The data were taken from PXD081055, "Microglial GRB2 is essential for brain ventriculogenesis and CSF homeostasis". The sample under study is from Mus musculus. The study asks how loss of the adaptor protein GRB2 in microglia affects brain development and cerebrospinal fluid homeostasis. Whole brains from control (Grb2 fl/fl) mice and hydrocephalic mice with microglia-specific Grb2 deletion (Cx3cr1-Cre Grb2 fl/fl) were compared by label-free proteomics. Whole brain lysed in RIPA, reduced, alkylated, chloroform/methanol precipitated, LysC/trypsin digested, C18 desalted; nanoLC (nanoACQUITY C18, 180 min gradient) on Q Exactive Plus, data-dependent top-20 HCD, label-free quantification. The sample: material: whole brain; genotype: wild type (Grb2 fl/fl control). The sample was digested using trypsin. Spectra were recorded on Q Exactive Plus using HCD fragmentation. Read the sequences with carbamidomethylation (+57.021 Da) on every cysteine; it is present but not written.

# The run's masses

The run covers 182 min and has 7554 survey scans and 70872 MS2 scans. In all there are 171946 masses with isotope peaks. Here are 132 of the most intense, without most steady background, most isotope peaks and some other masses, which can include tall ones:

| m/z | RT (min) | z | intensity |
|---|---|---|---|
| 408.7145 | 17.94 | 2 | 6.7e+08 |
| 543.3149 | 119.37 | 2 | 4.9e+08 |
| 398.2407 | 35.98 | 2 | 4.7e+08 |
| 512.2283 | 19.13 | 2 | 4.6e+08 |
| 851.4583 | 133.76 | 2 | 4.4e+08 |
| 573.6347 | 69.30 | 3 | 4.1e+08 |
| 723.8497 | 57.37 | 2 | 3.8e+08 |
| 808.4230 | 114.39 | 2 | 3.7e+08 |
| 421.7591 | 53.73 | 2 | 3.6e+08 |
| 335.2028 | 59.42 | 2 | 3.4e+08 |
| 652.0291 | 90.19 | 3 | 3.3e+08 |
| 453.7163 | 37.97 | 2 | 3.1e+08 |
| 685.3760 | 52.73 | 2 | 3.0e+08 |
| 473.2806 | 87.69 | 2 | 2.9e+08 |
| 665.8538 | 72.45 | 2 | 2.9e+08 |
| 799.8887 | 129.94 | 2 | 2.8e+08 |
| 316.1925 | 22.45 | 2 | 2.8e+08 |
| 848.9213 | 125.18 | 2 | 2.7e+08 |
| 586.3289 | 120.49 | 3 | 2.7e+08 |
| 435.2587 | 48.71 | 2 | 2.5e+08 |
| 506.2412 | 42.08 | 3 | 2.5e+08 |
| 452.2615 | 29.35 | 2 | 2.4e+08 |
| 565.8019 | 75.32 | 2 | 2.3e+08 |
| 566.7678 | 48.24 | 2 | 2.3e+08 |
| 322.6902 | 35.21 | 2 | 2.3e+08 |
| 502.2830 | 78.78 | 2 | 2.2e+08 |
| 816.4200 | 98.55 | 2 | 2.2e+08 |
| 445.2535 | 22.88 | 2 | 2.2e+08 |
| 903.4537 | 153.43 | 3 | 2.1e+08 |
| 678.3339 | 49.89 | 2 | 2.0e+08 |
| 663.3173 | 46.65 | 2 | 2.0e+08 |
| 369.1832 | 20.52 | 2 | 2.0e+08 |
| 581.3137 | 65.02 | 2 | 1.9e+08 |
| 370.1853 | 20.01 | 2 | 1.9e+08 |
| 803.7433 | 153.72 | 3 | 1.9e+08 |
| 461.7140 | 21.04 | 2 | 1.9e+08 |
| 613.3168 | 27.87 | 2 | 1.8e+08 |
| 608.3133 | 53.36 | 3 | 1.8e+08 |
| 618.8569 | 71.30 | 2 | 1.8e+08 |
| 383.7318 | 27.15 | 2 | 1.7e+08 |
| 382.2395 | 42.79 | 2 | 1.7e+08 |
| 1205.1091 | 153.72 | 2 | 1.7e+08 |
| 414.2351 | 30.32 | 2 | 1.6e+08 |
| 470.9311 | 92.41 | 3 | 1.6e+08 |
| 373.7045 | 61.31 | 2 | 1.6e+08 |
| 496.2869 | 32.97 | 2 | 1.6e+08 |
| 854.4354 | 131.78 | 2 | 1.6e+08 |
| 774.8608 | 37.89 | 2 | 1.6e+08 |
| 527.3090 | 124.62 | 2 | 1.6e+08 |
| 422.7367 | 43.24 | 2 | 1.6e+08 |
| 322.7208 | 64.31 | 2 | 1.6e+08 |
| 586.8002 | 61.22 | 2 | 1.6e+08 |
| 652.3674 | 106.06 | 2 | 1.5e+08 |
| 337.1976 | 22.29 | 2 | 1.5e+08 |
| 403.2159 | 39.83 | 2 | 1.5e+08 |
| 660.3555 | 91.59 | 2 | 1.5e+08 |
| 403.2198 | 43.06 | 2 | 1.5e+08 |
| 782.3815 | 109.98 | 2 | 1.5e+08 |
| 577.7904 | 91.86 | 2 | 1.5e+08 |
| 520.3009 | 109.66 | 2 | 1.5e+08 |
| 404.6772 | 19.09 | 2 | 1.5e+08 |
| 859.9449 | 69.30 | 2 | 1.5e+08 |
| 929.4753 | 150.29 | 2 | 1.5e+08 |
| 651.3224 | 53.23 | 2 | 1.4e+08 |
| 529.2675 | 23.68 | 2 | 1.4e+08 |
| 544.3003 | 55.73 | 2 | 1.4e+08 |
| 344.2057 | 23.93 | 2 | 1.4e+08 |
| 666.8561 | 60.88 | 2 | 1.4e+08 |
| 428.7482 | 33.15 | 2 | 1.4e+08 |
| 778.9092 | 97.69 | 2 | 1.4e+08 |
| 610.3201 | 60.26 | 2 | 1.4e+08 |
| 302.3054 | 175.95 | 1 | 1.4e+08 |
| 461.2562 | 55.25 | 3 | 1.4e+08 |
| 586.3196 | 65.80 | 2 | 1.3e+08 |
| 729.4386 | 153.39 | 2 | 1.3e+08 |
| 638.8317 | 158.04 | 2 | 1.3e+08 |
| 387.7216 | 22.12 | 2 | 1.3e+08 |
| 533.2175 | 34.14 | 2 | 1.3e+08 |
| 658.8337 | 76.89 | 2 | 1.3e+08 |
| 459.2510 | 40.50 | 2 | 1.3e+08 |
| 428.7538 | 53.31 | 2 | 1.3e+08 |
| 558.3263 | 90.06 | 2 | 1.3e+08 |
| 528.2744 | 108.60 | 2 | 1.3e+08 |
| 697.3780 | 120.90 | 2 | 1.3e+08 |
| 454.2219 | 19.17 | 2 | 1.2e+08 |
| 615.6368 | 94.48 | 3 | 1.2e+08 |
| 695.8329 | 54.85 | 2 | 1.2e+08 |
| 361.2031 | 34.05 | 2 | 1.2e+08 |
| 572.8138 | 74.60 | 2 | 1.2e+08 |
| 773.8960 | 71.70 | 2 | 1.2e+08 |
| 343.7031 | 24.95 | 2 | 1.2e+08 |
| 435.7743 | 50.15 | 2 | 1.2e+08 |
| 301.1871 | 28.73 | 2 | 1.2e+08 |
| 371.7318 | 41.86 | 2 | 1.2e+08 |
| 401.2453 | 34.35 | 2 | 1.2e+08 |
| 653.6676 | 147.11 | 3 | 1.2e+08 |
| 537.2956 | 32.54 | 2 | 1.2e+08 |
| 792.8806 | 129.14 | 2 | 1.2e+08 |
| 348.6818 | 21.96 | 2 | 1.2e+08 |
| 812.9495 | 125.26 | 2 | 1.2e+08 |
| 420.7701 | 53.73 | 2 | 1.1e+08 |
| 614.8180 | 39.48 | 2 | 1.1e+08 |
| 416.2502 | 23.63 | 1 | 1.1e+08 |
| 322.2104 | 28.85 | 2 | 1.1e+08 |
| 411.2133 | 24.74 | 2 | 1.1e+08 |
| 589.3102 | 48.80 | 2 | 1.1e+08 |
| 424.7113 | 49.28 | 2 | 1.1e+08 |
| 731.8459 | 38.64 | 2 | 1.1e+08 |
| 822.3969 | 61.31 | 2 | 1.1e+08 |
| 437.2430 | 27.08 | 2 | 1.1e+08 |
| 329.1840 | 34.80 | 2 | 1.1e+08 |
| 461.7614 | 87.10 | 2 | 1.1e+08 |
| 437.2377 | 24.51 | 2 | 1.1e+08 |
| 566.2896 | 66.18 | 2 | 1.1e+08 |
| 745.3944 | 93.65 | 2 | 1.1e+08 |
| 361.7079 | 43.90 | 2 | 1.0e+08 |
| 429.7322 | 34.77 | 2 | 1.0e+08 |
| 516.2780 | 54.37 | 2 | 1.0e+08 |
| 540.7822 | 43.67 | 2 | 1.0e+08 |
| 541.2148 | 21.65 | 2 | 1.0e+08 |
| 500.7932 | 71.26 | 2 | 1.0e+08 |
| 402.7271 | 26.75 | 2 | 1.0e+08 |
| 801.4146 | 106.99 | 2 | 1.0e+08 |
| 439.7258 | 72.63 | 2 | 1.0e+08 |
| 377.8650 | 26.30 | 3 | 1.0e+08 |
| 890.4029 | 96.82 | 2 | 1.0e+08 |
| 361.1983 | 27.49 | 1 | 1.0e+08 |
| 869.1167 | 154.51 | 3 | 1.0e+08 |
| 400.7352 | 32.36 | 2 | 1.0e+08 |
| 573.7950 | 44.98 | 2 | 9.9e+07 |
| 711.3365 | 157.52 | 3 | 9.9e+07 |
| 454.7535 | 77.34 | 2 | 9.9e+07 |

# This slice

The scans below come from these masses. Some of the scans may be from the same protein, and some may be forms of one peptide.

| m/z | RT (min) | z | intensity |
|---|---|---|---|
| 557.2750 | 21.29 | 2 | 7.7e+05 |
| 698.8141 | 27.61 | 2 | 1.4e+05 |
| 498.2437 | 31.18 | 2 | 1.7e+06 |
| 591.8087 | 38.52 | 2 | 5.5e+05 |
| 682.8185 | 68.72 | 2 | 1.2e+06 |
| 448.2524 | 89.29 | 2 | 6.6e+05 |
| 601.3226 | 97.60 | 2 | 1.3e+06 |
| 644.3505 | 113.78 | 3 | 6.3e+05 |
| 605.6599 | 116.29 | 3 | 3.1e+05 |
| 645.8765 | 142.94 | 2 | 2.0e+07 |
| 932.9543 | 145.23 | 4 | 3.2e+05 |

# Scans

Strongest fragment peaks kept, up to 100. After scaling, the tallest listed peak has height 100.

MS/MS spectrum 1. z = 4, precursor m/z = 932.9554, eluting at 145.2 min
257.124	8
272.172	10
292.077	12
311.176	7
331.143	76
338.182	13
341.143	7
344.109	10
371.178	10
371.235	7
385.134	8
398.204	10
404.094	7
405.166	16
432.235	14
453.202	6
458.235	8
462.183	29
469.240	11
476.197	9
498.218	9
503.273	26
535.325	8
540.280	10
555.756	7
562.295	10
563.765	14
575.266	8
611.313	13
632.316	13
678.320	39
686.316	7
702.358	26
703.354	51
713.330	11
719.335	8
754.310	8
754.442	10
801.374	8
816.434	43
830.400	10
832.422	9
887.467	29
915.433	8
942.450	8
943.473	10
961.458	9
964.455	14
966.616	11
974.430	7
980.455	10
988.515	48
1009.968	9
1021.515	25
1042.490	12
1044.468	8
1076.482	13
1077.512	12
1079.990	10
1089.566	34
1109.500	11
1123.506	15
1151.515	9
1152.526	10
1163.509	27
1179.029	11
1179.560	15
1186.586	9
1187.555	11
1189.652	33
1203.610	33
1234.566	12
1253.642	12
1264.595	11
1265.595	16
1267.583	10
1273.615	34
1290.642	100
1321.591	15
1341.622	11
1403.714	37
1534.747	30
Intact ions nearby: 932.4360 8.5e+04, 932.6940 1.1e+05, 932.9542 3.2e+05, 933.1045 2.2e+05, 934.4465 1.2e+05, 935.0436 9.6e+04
Best match: QQDVNWLGQGLIQSAAANTCTQGLEHDLDSVNSR with an M+3 precursor (low)
What each peak is: 1123.506 -> y21++, 1042.490 -> y9+, 1109.500 -> b10-NH3+, 1341.622 -> y12+, 1179.029 -> y22-NH3++, 562.295 -> y5+, 1079.990 -> y20++, 1267.583 -> y11-NH3+, 257.124 -> b2+, 1044.468 -> y19++, 458.235 -> y4-NH3+, 754.310 -> b6-NH3+, 453.202 -> b4-H2O+

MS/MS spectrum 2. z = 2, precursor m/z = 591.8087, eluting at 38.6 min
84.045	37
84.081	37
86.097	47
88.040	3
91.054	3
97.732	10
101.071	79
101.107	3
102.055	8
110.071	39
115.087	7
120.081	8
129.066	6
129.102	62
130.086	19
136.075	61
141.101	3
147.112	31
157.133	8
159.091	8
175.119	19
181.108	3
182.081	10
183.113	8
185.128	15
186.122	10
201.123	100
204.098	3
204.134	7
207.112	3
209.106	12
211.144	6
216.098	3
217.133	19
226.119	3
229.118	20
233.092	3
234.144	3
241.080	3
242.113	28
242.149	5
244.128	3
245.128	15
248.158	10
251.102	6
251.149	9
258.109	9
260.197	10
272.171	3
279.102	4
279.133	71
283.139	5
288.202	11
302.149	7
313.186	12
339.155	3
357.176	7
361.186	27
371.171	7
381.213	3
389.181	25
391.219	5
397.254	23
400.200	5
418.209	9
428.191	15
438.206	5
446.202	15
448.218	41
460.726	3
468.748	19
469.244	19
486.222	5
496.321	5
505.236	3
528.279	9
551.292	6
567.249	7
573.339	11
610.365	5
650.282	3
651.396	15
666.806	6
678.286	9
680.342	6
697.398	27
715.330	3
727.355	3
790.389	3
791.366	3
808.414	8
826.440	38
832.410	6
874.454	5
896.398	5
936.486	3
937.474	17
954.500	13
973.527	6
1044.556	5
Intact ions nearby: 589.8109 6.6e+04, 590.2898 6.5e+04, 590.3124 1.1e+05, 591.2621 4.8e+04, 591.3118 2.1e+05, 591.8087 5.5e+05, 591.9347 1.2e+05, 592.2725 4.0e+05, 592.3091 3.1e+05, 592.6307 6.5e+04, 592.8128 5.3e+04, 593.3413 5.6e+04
Best match: DLQESNVHLK (high)
What each peak is: 201.123 -> a2+, 101.071 -> immonium Q, 129.102 -> y1-H2O+, 86.097 -> immonium L/I, 110.071 -> immonium H, 826.440 -> y7+, 84.045 -> immonium E-H2O, 84.081 -> immonium K-NH3, 147.112 -> y1+, 697.398 -> y6+, 397.254 -> y3+, 229.118 -> b2+, 468.748 -> y8-H2O++, 130.086 -> y1-NH3+, 469.244 -> y8-NH3++, 937.474 -> y8-NH3+, 954.500 -> y8+, 260.197 -> y2+, 102.055 -> immonium E, 357.176 -> b3+, 496.321 -> y4+, 438.206 -> SNVH internal, 610.365 -> y5+, 486.222 -> b4+, 88.040 -> a1+, 936.486 -> y8-H2O+, 101.107 -> immonium K

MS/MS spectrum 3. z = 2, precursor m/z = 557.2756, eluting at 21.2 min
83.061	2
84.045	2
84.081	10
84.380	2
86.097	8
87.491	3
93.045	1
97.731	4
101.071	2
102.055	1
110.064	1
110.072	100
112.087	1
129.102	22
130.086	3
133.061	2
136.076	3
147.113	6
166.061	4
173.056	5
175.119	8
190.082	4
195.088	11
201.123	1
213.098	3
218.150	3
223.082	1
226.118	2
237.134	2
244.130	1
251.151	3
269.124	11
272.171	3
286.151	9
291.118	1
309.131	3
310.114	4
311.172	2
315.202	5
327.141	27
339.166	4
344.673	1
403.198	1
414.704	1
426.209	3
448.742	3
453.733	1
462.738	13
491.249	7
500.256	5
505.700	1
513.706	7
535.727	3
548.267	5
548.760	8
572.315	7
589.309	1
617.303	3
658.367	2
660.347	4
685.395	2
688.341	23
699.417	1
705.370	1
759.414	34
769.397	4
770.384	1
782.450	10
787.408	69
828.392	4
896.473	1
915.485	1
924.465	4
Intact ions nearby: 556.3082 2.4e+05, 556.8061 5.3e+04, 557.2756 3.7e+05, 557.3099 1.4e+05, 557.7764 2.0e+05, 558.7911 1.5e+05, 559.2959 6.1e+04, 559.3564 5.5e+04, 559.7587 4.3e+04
Best match: ERPAYAVHGN (high)
What each peak is: 110.072 -> immonium H, 787.408 -> b7+, 759.414 -> a7+, 327.141 -> y3+, 688.341 -> b6+, 462.738 -> b8++, 195.088 -> HG internal, 269.124 -> b2-NH3+, 286.151 -> b2+, 548.760 -> p-NH3++, 491.249 -> b9++, 548.267 -> p-H2O++, 173.056 -> y2-NH3+, 310.114 -> y3-NH3+, 828.392 -> y8+, 660.347 -> a6+, 769.397 -> b7-H2O+, 190.082 -> y2+, 924.465 -> b8+, 617.303 -> b5+, 136.076 -> immonium Y, 426.209 -> y4+, 309.131 -> y3-H2O+, 237.134 -> VH internal, 84.045 -> immonium E-H2O, 133.061 -> y1+, 414.704 -> y8++, 896.473 -> a8+, 770.384 -> b7-NH3+, 102.055 -> a1+, 589.309 -> a5+, 453.733 -> b8-H2O++, 344.673 -> b6++, 112.087 -> immonium R-NH3, 403.198 -> PAYA internal

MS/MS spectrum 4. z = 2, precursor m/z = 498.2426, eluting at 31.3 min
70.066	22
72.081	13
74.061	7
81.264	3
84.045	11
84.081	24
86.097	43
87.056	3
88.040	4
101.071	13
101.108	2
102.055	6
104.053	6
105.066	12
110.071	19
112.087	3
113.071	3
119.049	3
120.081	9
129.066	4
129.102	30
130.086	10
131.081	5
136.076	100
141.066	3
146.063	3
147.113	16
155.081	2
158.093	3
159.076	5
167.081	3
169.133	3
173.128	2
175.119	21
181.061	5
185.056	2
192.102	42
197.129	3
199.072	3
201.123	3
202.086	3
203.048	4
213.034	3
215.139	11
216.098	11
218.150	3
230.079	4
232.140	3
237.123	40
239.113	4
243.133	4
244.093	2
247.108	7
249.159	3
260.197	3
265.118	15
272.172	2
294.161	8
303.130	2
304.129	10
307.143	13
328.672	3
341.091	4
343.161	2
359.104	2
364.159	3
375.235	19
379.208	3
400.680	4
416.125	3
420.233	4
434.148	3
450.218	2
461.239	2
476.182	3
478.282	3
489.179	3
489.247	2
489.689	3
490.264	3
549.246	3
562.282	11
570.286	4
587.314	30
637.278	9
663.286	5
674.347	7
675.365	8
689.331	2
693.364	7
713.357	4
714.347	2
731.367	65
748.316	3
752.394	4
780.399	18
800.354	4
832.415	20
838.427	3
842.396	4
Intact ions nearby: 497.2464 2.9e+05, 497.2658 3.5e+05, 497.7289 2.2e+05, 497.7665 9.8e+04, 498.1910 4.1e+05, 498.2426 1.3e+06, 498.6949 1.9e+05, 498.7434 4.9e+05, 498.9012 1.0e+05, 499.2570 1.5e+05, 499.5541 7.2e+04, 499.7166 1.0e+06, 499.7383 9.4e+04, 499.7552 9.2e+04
Best match: YTGSPDSLR (high)
What each peak is: 136.076 -> immonium Y, 731.367 -> y7+, 86.097 -> immonium L/I, 237.123 -> a2+, 587.314 -> y5+, 70.066 -> immonium P, 175.119 -> y1+, 832.415 -> y8+, 375.235 -> y3+, 265.118 -> b2+, 304.129 -> b3-H2O+, 294.161 -> y5++, 674.347 -> y6+, 74.061 -> immonium T, 247.108 -> b2-H2O+, 159.076 -> TG internal, 131.081 -> TG-CO internal, 570.286 -> y5-NH3+, 713.357 -> y7-H2O+, 88.040 -> immonium D, 490.264 -> y4+, 112.087 -> immonium R-NH3, 201.123 -> SL internal, 328.672 -> y6-H2O++, 158.093 -> y1-NH3+, 141.066 -> TG-H2O internal, 343.161 -> TGSP internal, 173.128 -> SL-CO internal, 714.347 -> y7-NH3+

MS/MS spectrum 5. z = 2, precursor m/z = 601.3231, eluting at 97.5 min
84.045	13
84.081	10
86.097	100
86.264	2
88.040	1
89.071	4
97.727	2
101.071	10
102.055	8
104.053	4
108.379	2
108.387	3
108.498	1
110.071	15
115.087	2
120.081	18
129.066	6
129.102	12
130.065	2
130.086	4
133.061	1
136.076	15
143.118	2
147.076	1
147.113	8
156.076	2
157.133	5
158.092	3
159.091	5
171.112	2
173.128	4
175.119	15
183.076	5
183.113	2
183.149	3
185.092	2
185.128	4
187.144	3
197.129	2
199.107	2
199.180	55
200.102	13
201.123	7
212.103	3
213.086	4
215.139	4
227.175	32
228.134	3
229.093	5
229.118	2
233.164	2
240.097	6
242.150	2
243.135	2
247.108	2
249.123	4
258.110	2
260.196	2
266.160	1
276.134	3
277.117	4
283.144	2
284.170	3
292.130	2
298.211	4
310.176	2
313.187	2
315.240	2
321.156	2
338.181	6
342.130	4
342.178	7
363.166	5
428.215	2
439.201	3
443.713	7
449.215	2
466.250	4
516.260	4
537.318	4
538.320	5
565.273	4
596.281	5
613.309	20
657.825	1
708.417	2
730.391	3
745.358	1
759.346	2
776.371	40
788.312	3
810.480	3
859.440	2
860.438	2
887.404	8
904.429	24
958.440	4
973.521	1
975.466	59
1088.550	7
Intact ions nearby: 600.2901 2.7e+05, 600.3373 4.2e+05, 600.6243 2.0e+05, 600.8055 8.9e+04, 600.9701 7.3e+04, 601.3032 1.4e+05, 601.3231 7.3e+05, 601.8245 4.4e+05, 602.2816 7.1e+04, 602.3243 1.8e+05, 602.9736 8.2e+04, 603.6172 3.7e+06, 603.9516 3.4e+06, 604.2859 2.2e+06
Best match: LLAQYFQYR (high)
What each peak is: 86.097 -> immonium L/I, 975.466 -> y7+, 199.180 -> a2+, 776.371 -> y5+, 227.175 -> b2+, 904.429 -> y6+, 613.309 -> y4+, 120.081 -> immonium F, 175.119 -> y1+, 136.076 -> immonium Y, 200.102 -> AQ internal, 84.045 -> immonium Q-NH3, 101.071 -> immonium Q, 887.404 -> y6-NH3+, 1088.550 -> y8+, 338.181 -> y2+, 596.281 -> y4-NH3+, 157.133 -> LA-CO internal, 363.166 -> AQY internal, 958.440 -> y7-NH3+, 185.128 -> LA internal, 298.211 -> b3+, 158.092 -> y1-NH3+, 276.134 -> FQ internal, 759.346 -> y5-NH3+, 449.215 -> y3-NH3+, 313.187 -> LAQ internal, 321.156 -> y2-NH3+, 292.130 -> QY internal

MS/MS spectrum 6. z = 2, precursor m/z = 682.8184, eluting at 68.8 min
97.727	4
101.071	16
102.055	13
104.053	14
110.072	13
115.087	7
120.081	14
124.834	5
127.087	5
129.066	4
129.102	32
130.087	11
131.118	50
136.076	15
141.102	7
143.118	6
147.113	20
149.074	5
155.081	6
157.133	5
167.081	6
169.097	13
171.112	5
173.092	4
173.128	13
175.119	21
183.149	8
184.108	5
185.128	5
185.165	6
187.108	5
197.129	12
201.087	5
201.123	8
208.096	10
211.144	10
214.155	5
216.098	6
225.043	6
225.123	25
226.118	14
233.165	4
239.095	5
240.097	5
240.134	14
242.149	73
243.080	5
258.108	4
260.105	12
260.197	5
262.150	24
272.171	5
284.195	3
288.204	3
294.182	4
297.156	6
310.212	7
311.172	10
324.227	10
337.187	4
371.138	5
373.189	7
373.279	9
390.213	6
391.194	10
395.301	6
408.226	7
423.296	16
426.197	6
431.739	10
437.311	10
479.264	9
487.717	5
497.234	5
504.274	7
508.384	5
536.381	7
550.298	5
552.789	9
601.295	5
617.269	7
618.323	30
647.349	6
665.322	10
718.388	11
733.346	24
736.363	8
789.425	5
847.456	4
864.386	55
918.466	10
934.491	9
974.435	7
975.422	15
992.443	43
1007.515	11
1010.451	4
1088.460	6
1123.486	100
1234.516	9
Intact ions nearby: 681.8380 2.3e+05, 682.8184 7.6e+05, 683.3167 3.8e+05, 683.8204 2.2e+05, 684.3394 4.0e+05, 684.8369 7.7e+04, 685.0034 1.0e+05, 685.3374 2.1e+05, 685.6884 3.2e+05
Best match: LQMQMDNLESR (high)
What each peak is: 1123.486 -> y9+, 242.149 -> b2+, 864.386 -> y7+, 992.443 -> y8+, 618.323 -> y5+, 225.123 -> b2-NH3+, 262.150 -> y2+, 733.346 -> y6+, 175.119 -> y1+, 101.071 -> immonium Q, 975.422 -> y8-NH3+, 104.053 -> immonium M, 102.055 -> immonium E, 260.105 -> QM internal, 391.194 -> y3+, 1234.516 -> y10-NH3+, 974.435 -> b8+, 617.269 -> y10-H2O++, 373.189 -> b3+, 504.274 -> y4+, 214.155 -> a2+, 487.717 -> y8-H2O++, 601.295 -> y5-NH3+

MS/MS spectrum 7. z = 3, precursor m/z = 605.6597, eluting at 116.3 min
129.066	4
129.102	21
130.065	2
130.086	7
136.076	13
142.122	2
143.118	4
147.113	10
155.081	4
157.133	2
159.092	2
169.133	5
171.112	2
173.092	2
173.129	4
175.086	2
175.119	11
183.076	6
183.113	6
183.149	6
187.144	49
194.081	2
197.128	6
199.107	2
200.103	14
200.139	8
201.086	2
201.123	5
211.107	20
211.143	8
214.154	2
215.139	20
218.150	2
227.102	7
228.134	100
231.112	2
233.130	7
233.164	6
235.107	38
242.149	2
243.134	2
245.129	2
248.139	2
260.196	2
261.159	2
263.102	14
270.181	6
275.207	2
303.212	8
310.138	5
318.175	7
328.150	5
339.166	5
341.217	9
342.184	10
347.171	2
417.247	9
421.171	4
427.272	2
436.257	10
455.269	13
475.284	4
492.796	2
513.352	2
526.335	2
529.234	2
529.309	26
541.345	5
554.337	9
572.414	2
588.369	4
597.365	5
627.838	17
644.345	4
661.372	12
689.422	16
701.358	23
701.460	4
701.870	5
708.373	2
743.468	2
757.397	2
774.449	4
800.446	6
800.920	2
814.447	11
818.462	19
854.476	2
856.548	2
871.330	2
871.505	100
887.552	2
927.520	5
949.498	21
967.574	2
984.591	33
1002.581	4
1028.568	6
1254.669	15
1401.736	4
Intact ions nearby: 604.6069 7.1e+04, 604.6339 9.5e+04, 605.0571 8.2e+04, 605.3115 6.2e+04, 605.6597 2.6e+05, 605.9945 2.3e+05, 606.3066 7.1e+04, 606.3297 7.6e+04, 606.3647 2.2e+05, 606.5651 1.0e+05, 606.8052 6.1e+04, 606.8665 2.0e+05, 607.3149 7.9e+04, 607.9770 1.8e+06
Best match: TLAQFPETLLGDPEKR (high)
What each peak is: 187.144 -> a2+, 529.309 -> y4+, 701.358 -> y6+, 215.139 -> b2+, 627.838 -> y11++, 1254.669 -> y11+, 175.119 -> y1+, 814.447 -> y7+, 303.212 -> y2+, 197.128 -> b2-H2O+, 1028.568 -> y9+, 328.150 -> PET internal, 310.138 -> PET-H2O internal, 927.520 -> y8+, 1401.736 -> y12+, 800.920 -> y14++, 347.171 -> AQF internal

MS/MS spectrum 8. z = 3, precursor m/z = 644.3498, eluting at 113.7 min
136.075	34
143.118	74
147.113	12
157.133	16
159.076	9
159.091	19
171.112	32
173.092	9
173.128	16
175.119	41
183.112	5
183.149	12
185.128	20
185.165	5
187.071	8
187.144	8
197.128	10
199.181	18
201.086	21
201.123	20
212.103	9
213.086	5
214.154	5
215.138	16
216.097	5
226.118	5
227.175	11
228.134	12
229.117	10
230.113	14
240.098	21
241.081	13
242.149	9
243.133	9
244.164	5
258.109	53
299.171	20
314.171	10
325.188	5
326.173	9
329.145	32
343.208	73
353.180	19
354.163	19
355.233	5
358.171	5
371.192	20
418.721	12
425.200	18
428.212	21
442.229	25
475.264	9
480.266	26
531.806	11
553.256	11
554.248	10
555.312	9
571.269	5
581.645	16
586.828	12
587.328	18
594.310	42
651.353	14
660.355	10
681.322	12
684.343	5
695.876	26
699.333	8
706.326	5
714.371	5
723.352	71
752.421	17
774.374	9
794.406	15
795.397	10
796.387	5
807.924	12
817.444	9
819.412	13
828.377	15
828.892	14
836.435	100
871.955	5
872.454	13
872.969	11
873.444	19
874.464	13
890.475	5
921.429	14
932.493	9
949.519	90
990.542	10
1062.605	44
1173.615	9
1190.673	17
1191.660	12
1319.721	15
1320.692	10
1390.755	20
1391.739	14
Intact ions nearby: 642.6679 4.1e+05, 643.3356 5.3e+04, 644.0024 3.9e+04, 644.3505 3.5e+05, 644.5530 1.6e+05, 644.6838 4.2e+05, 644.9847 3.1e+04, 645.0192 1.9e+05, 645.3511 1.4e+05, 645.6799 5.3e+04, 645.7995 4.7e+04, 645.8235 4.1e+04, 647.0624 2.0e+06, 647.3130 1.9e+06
Best match: AVQEIAEQLLLENHPAR (high)
What each peak is: 836.435 -> y7+, 949.519 -> y8+, 143.118 -> a2+, 343.208 -> y3+, 723.352 -> y6+, 258.109 -> QE internal, 1062.605 -> y9+, 594.310 -> y5+, 175.119 -> y1+, 171.112 -> b2+, 329.145 -> AEQ internal, 695.876 -> y12++, 480.266 -> y4+, 442.229 -> QEIA internal, 201.086 -> AE internal, 428.212 -> b4+, 240.098 -> QE-H2O internal, 185.128 -> IA internal, 299.171 -> b3+, 371.192 -> QEI internal, 353.180 -> QEI-H2O internal, 199.181 -> LL-CO internal, 752.421 -> y13++, 1190.673 -> y10+, 157.133 -> IA-CO internal, 215.138 -> EI-CO internal, 230.113 -> QE-CO internal, 651.353 -> y11-H2O++, 872.454 -> y15-NH3++, 819.412 -> y7-NH3+, 1191.660 -> b11-NH3+, 418.721 -> y7++, 228.134 -> VQ internal, 586.828 -> y10-H2O++, 531.806 -> y9++, 227.175 -> LL internal, 314.171 -> EIA internal, 1320.692 -> b12-NH3+, 660.355 -> y11++, 475.264 -> y8++, 932.493 -> y8-NH3+, 242.149 -> QL internal, 243.133 -> EI internal, 173.092 -> AE-CO internal, 871.955 -> y15-H2O++, 355.233 -> QLL internal, 214.154 -> QL-CO internal, 706.326 -> y6-NH3+

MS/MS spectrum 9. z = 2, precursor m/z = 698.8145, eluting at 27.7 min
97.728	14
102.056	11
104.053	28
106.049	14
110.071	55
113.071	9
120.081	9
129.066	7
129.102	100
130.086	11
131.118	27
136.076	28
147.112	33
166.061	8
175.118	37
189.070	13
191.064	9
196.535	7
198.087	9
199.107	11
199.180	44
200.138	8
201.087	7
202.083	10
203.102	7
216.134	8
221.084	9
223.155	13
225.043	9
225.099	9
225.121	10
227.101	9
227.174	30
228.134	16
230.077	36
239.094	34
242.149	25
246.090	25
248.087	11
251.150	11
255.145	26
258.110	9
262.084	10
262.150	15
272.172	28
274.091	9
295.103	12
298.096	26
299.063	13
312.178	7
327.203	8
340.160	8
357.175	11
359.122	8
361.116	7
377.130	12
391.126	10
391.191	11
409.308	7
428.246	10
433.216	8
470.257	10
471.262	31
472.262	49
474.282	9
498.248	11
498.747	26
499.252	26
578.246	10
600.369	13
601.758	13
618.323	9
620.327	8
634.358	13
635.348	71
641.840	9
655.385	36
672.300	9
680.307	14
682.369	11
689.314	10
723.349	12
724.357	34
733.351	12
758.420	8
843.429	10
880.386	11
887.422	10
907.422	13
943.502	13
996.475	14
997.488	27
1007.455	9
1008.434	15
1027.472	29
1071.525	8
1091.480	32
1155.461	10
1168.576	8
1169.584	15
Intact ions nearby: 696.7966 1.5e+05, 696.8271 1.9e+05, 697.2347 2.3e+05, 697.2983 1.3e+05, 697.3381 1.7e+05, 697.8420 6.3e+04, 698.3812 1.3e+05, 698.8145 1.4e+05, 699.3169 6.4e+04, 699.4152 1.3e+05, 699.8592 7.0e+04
Relative to scan 6, the neutral mass is about 31.99 Da heavier. Shared peaks include that scan's b2+, y1+, y2+, y3+, y5+ and y6+. Moved by the same mass: scan 6's y9+ to 1155.461.
Best match: LQM(+15.99)QM(+15.99)DNLESR (fairly high)
What each peak is: 175.118 -> y1+, 1091.480 -> y9-CH4SO+, 104.053 -> immonium M, 242.149 -> b2+, 262.150 -> y2+, 1008.434 -> y8+, 733.351 -> y6+, 391.191 -> y3+, 102.056 -> immonium E, 880.386 -> y7+, 1155.461 -> y9+, 225.121 -> b2-NH3+, 578.246 -> y9++, 618.323 -> y5+

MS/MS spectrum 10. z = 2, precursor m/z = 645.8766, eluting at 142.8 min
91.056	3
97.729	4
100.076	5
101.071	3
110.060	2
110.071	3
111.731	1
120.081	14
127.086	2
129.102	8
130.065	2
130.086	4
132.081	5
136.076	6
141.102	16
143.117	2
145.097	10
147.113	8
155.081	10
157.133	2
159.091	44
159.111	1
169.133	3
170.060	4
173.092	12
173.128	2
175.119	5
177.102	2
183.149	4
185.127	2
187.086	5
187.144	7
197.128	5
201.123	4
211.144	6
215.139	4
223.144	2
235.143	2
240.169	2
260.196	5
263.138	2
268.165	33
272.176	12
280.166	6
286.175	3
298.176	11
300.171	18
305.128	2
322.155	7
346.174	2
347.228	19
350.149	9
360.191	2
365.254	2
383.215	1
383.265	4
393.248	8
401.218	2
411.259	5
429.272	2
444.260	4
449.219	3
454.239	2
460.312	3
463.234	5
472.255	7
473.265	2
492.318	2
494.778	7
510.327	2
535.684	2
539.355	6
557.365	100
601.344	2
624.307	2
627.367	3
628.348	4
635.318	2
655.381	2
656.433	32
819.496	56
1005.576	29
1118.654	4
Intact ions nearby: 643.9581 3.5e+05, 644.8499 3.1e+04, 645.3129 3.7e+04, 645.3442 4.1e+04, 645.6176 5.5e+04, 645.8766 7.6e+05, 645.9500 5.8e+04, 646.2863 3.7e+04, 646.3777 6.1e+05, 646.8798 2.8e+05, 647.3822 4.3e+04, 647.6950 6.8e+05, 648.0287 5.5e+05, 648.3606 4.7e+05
Best match: ATLWYVPLSLK (high)
What each peak is: 557.365 -> y5+, 819.496 -> y7+, 159.091 -> immonium W, 268.165 -> b3-H2O+, 656.433 -> y6+, 1005.576 -> y8+, 347.228 -> y3+, 300.171 -> LW internal, 173.092 -> b2+, 272.176 -> LW-CO internal, 298.176 -> PLS internal, 155.081 -> b2-H2O+, 145.097 -> a2+, 350.149 -> WY internal, 129.102 -> y1-H2O+, 147.113 -> y1+, 322.155 -> WY-CO internal, 472.255 -> b4+, 187.144 -> TL-CO internal, 494.778 -> y8-NH3++, 136.076 -> immonium Y, 539.355 -> y5-H2O+, 280.166 -> PLS-H2O internal, 211.144 -> PL internal, 411.259 -> PLSL internal, 260.196 -> y2+, 463.234 -> LWY internal, 197.128 -> VP internal, 130.086 -> y1-NH3+, 444.260 -> a4+, 183.149 -> PL-CO internal, 1118.654 -> y9+, 215.139 -> TL internal, 201.123 -> LS internal, 286.175 -> b3+, 169.133 -> VP-CO internal, 460.312 -> y4+, 449.219 -> WYV internal, 635.318 -> b5+, 263.138 -> YV internal, 173.128 -> LS-CO internal, 235.143 -> YV-CO internal, 401.218 -> TLW internal, 360.191 -> YVP internal

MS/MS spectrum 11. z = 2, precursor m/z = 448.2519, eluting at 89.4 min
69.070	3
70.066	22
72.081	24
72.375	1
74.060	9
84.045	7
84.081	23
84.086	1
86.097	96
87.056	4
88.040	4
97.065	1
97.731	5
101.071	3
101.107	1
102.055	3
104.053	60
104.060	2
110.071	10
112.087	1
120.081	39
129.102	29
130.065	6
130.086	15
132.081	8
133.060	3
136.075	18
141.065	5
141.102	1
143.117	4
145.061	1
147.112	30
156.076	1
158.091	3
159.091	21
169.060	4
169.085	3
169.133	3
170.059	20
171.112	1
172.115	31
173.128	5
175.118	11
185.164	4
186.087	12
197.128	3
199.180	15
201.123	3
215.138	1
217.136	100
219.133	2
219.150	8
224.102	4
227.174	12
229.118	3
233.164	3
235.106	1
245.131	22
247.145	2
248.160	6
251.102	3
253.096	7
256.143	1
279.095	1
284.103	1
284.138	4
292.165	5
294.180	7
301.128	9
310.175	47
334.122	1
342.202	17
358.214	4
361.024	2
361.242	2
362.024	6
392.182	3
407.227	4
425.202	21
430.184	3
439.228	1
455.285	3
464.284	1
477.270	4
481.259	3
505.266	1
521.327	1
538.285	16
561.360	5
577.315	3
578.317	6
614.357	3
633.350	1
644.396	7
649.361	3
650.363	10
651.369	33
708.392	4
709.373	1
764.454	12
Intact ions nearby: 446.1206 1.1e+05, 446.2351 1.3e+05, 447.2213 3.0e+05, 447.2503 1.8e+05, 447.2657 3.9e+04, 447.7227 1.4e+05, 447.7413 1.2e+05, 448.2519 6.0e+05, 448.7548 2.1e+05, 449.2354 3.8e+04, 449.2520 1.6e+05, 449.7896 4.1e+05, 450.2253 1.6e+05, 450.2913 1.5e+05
Best match: MLLIDYK (high)
What each peak is: 217.136 -> a2+, 86.097 -> immonium L/I, 104.053 -> immonium M, 310.175 -> y2+, 651.369 -> y5+, 147.112 -> y1+, 129.102 -> y1-H2O+, 84.081 -> immonium K-NH3, 245.131 -> b2+, 425.202 -> y3+, 136.075 -> immonium Y, 342.202 -> LID internal, 538.285 -> y4+, 199.180 -> LL-CO internal, 130.086 -> y1-NH3+, 764.454 -> y6+, 227.174 -> LL internal, 292.165 -> y2-H2O+, 358.214 -> b3+, 88.040 -> immonium D, 201.123 -> ID-CO internal, 251.102 -> DY-CO internal, 455.285 -> LLID internal, 229.118 -> ID internal, 392.182 -> IDY internal, 101.107 -> immonium K, 505.266 -> LIDY internal, 279.095 -> DY internal

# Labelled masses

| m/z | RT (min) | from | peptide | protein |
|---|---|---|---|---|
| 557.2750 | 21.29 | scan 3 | ERPAYAVHGN | Copa |
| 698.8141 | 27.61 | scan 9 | LQM(+15.99)QM(+15.99)DNLESR | Plxna4 (or a close relative) |
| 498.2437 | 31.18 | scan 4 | YTGSPDSLR | Plxna4 (or a close relative) |
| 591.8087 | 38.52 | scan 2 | DLQESNVHLK | Septin8 |
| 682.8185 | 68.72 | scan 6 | LQMQMDNLESR | Plxna4 (or a close relative) |
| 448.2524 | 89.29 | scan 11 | MLLIDYK | Plxna4 |
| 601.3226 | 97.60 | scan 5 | LLAQYFQYR | Clvs1 |
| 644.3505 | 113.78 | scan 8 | AVQEIAEQLLLENHPAR | Dst |
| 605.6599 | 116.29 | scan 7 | TLAQFPETLLGDPEKR | Kcna4 |
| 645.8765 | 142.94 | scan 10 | ATLWYVPLSLK | Acot7 |
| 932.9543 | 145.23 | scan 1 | QQDVNWLGQGLIQSAAANTCTQGLEHDLDSVNSR with an M+3 precursor (uncertain) | Dst, if the peptide is right |

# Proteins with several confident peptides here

- Scans 4, 6, 9 and 11: 3 peptides of Plexin-A4 (Plxna4, Q80UG2). These scans cover residues 116-122, 1273-1283 and 1626-1634 of its 1893 residues. 2 of the peptides could also come from a close relative.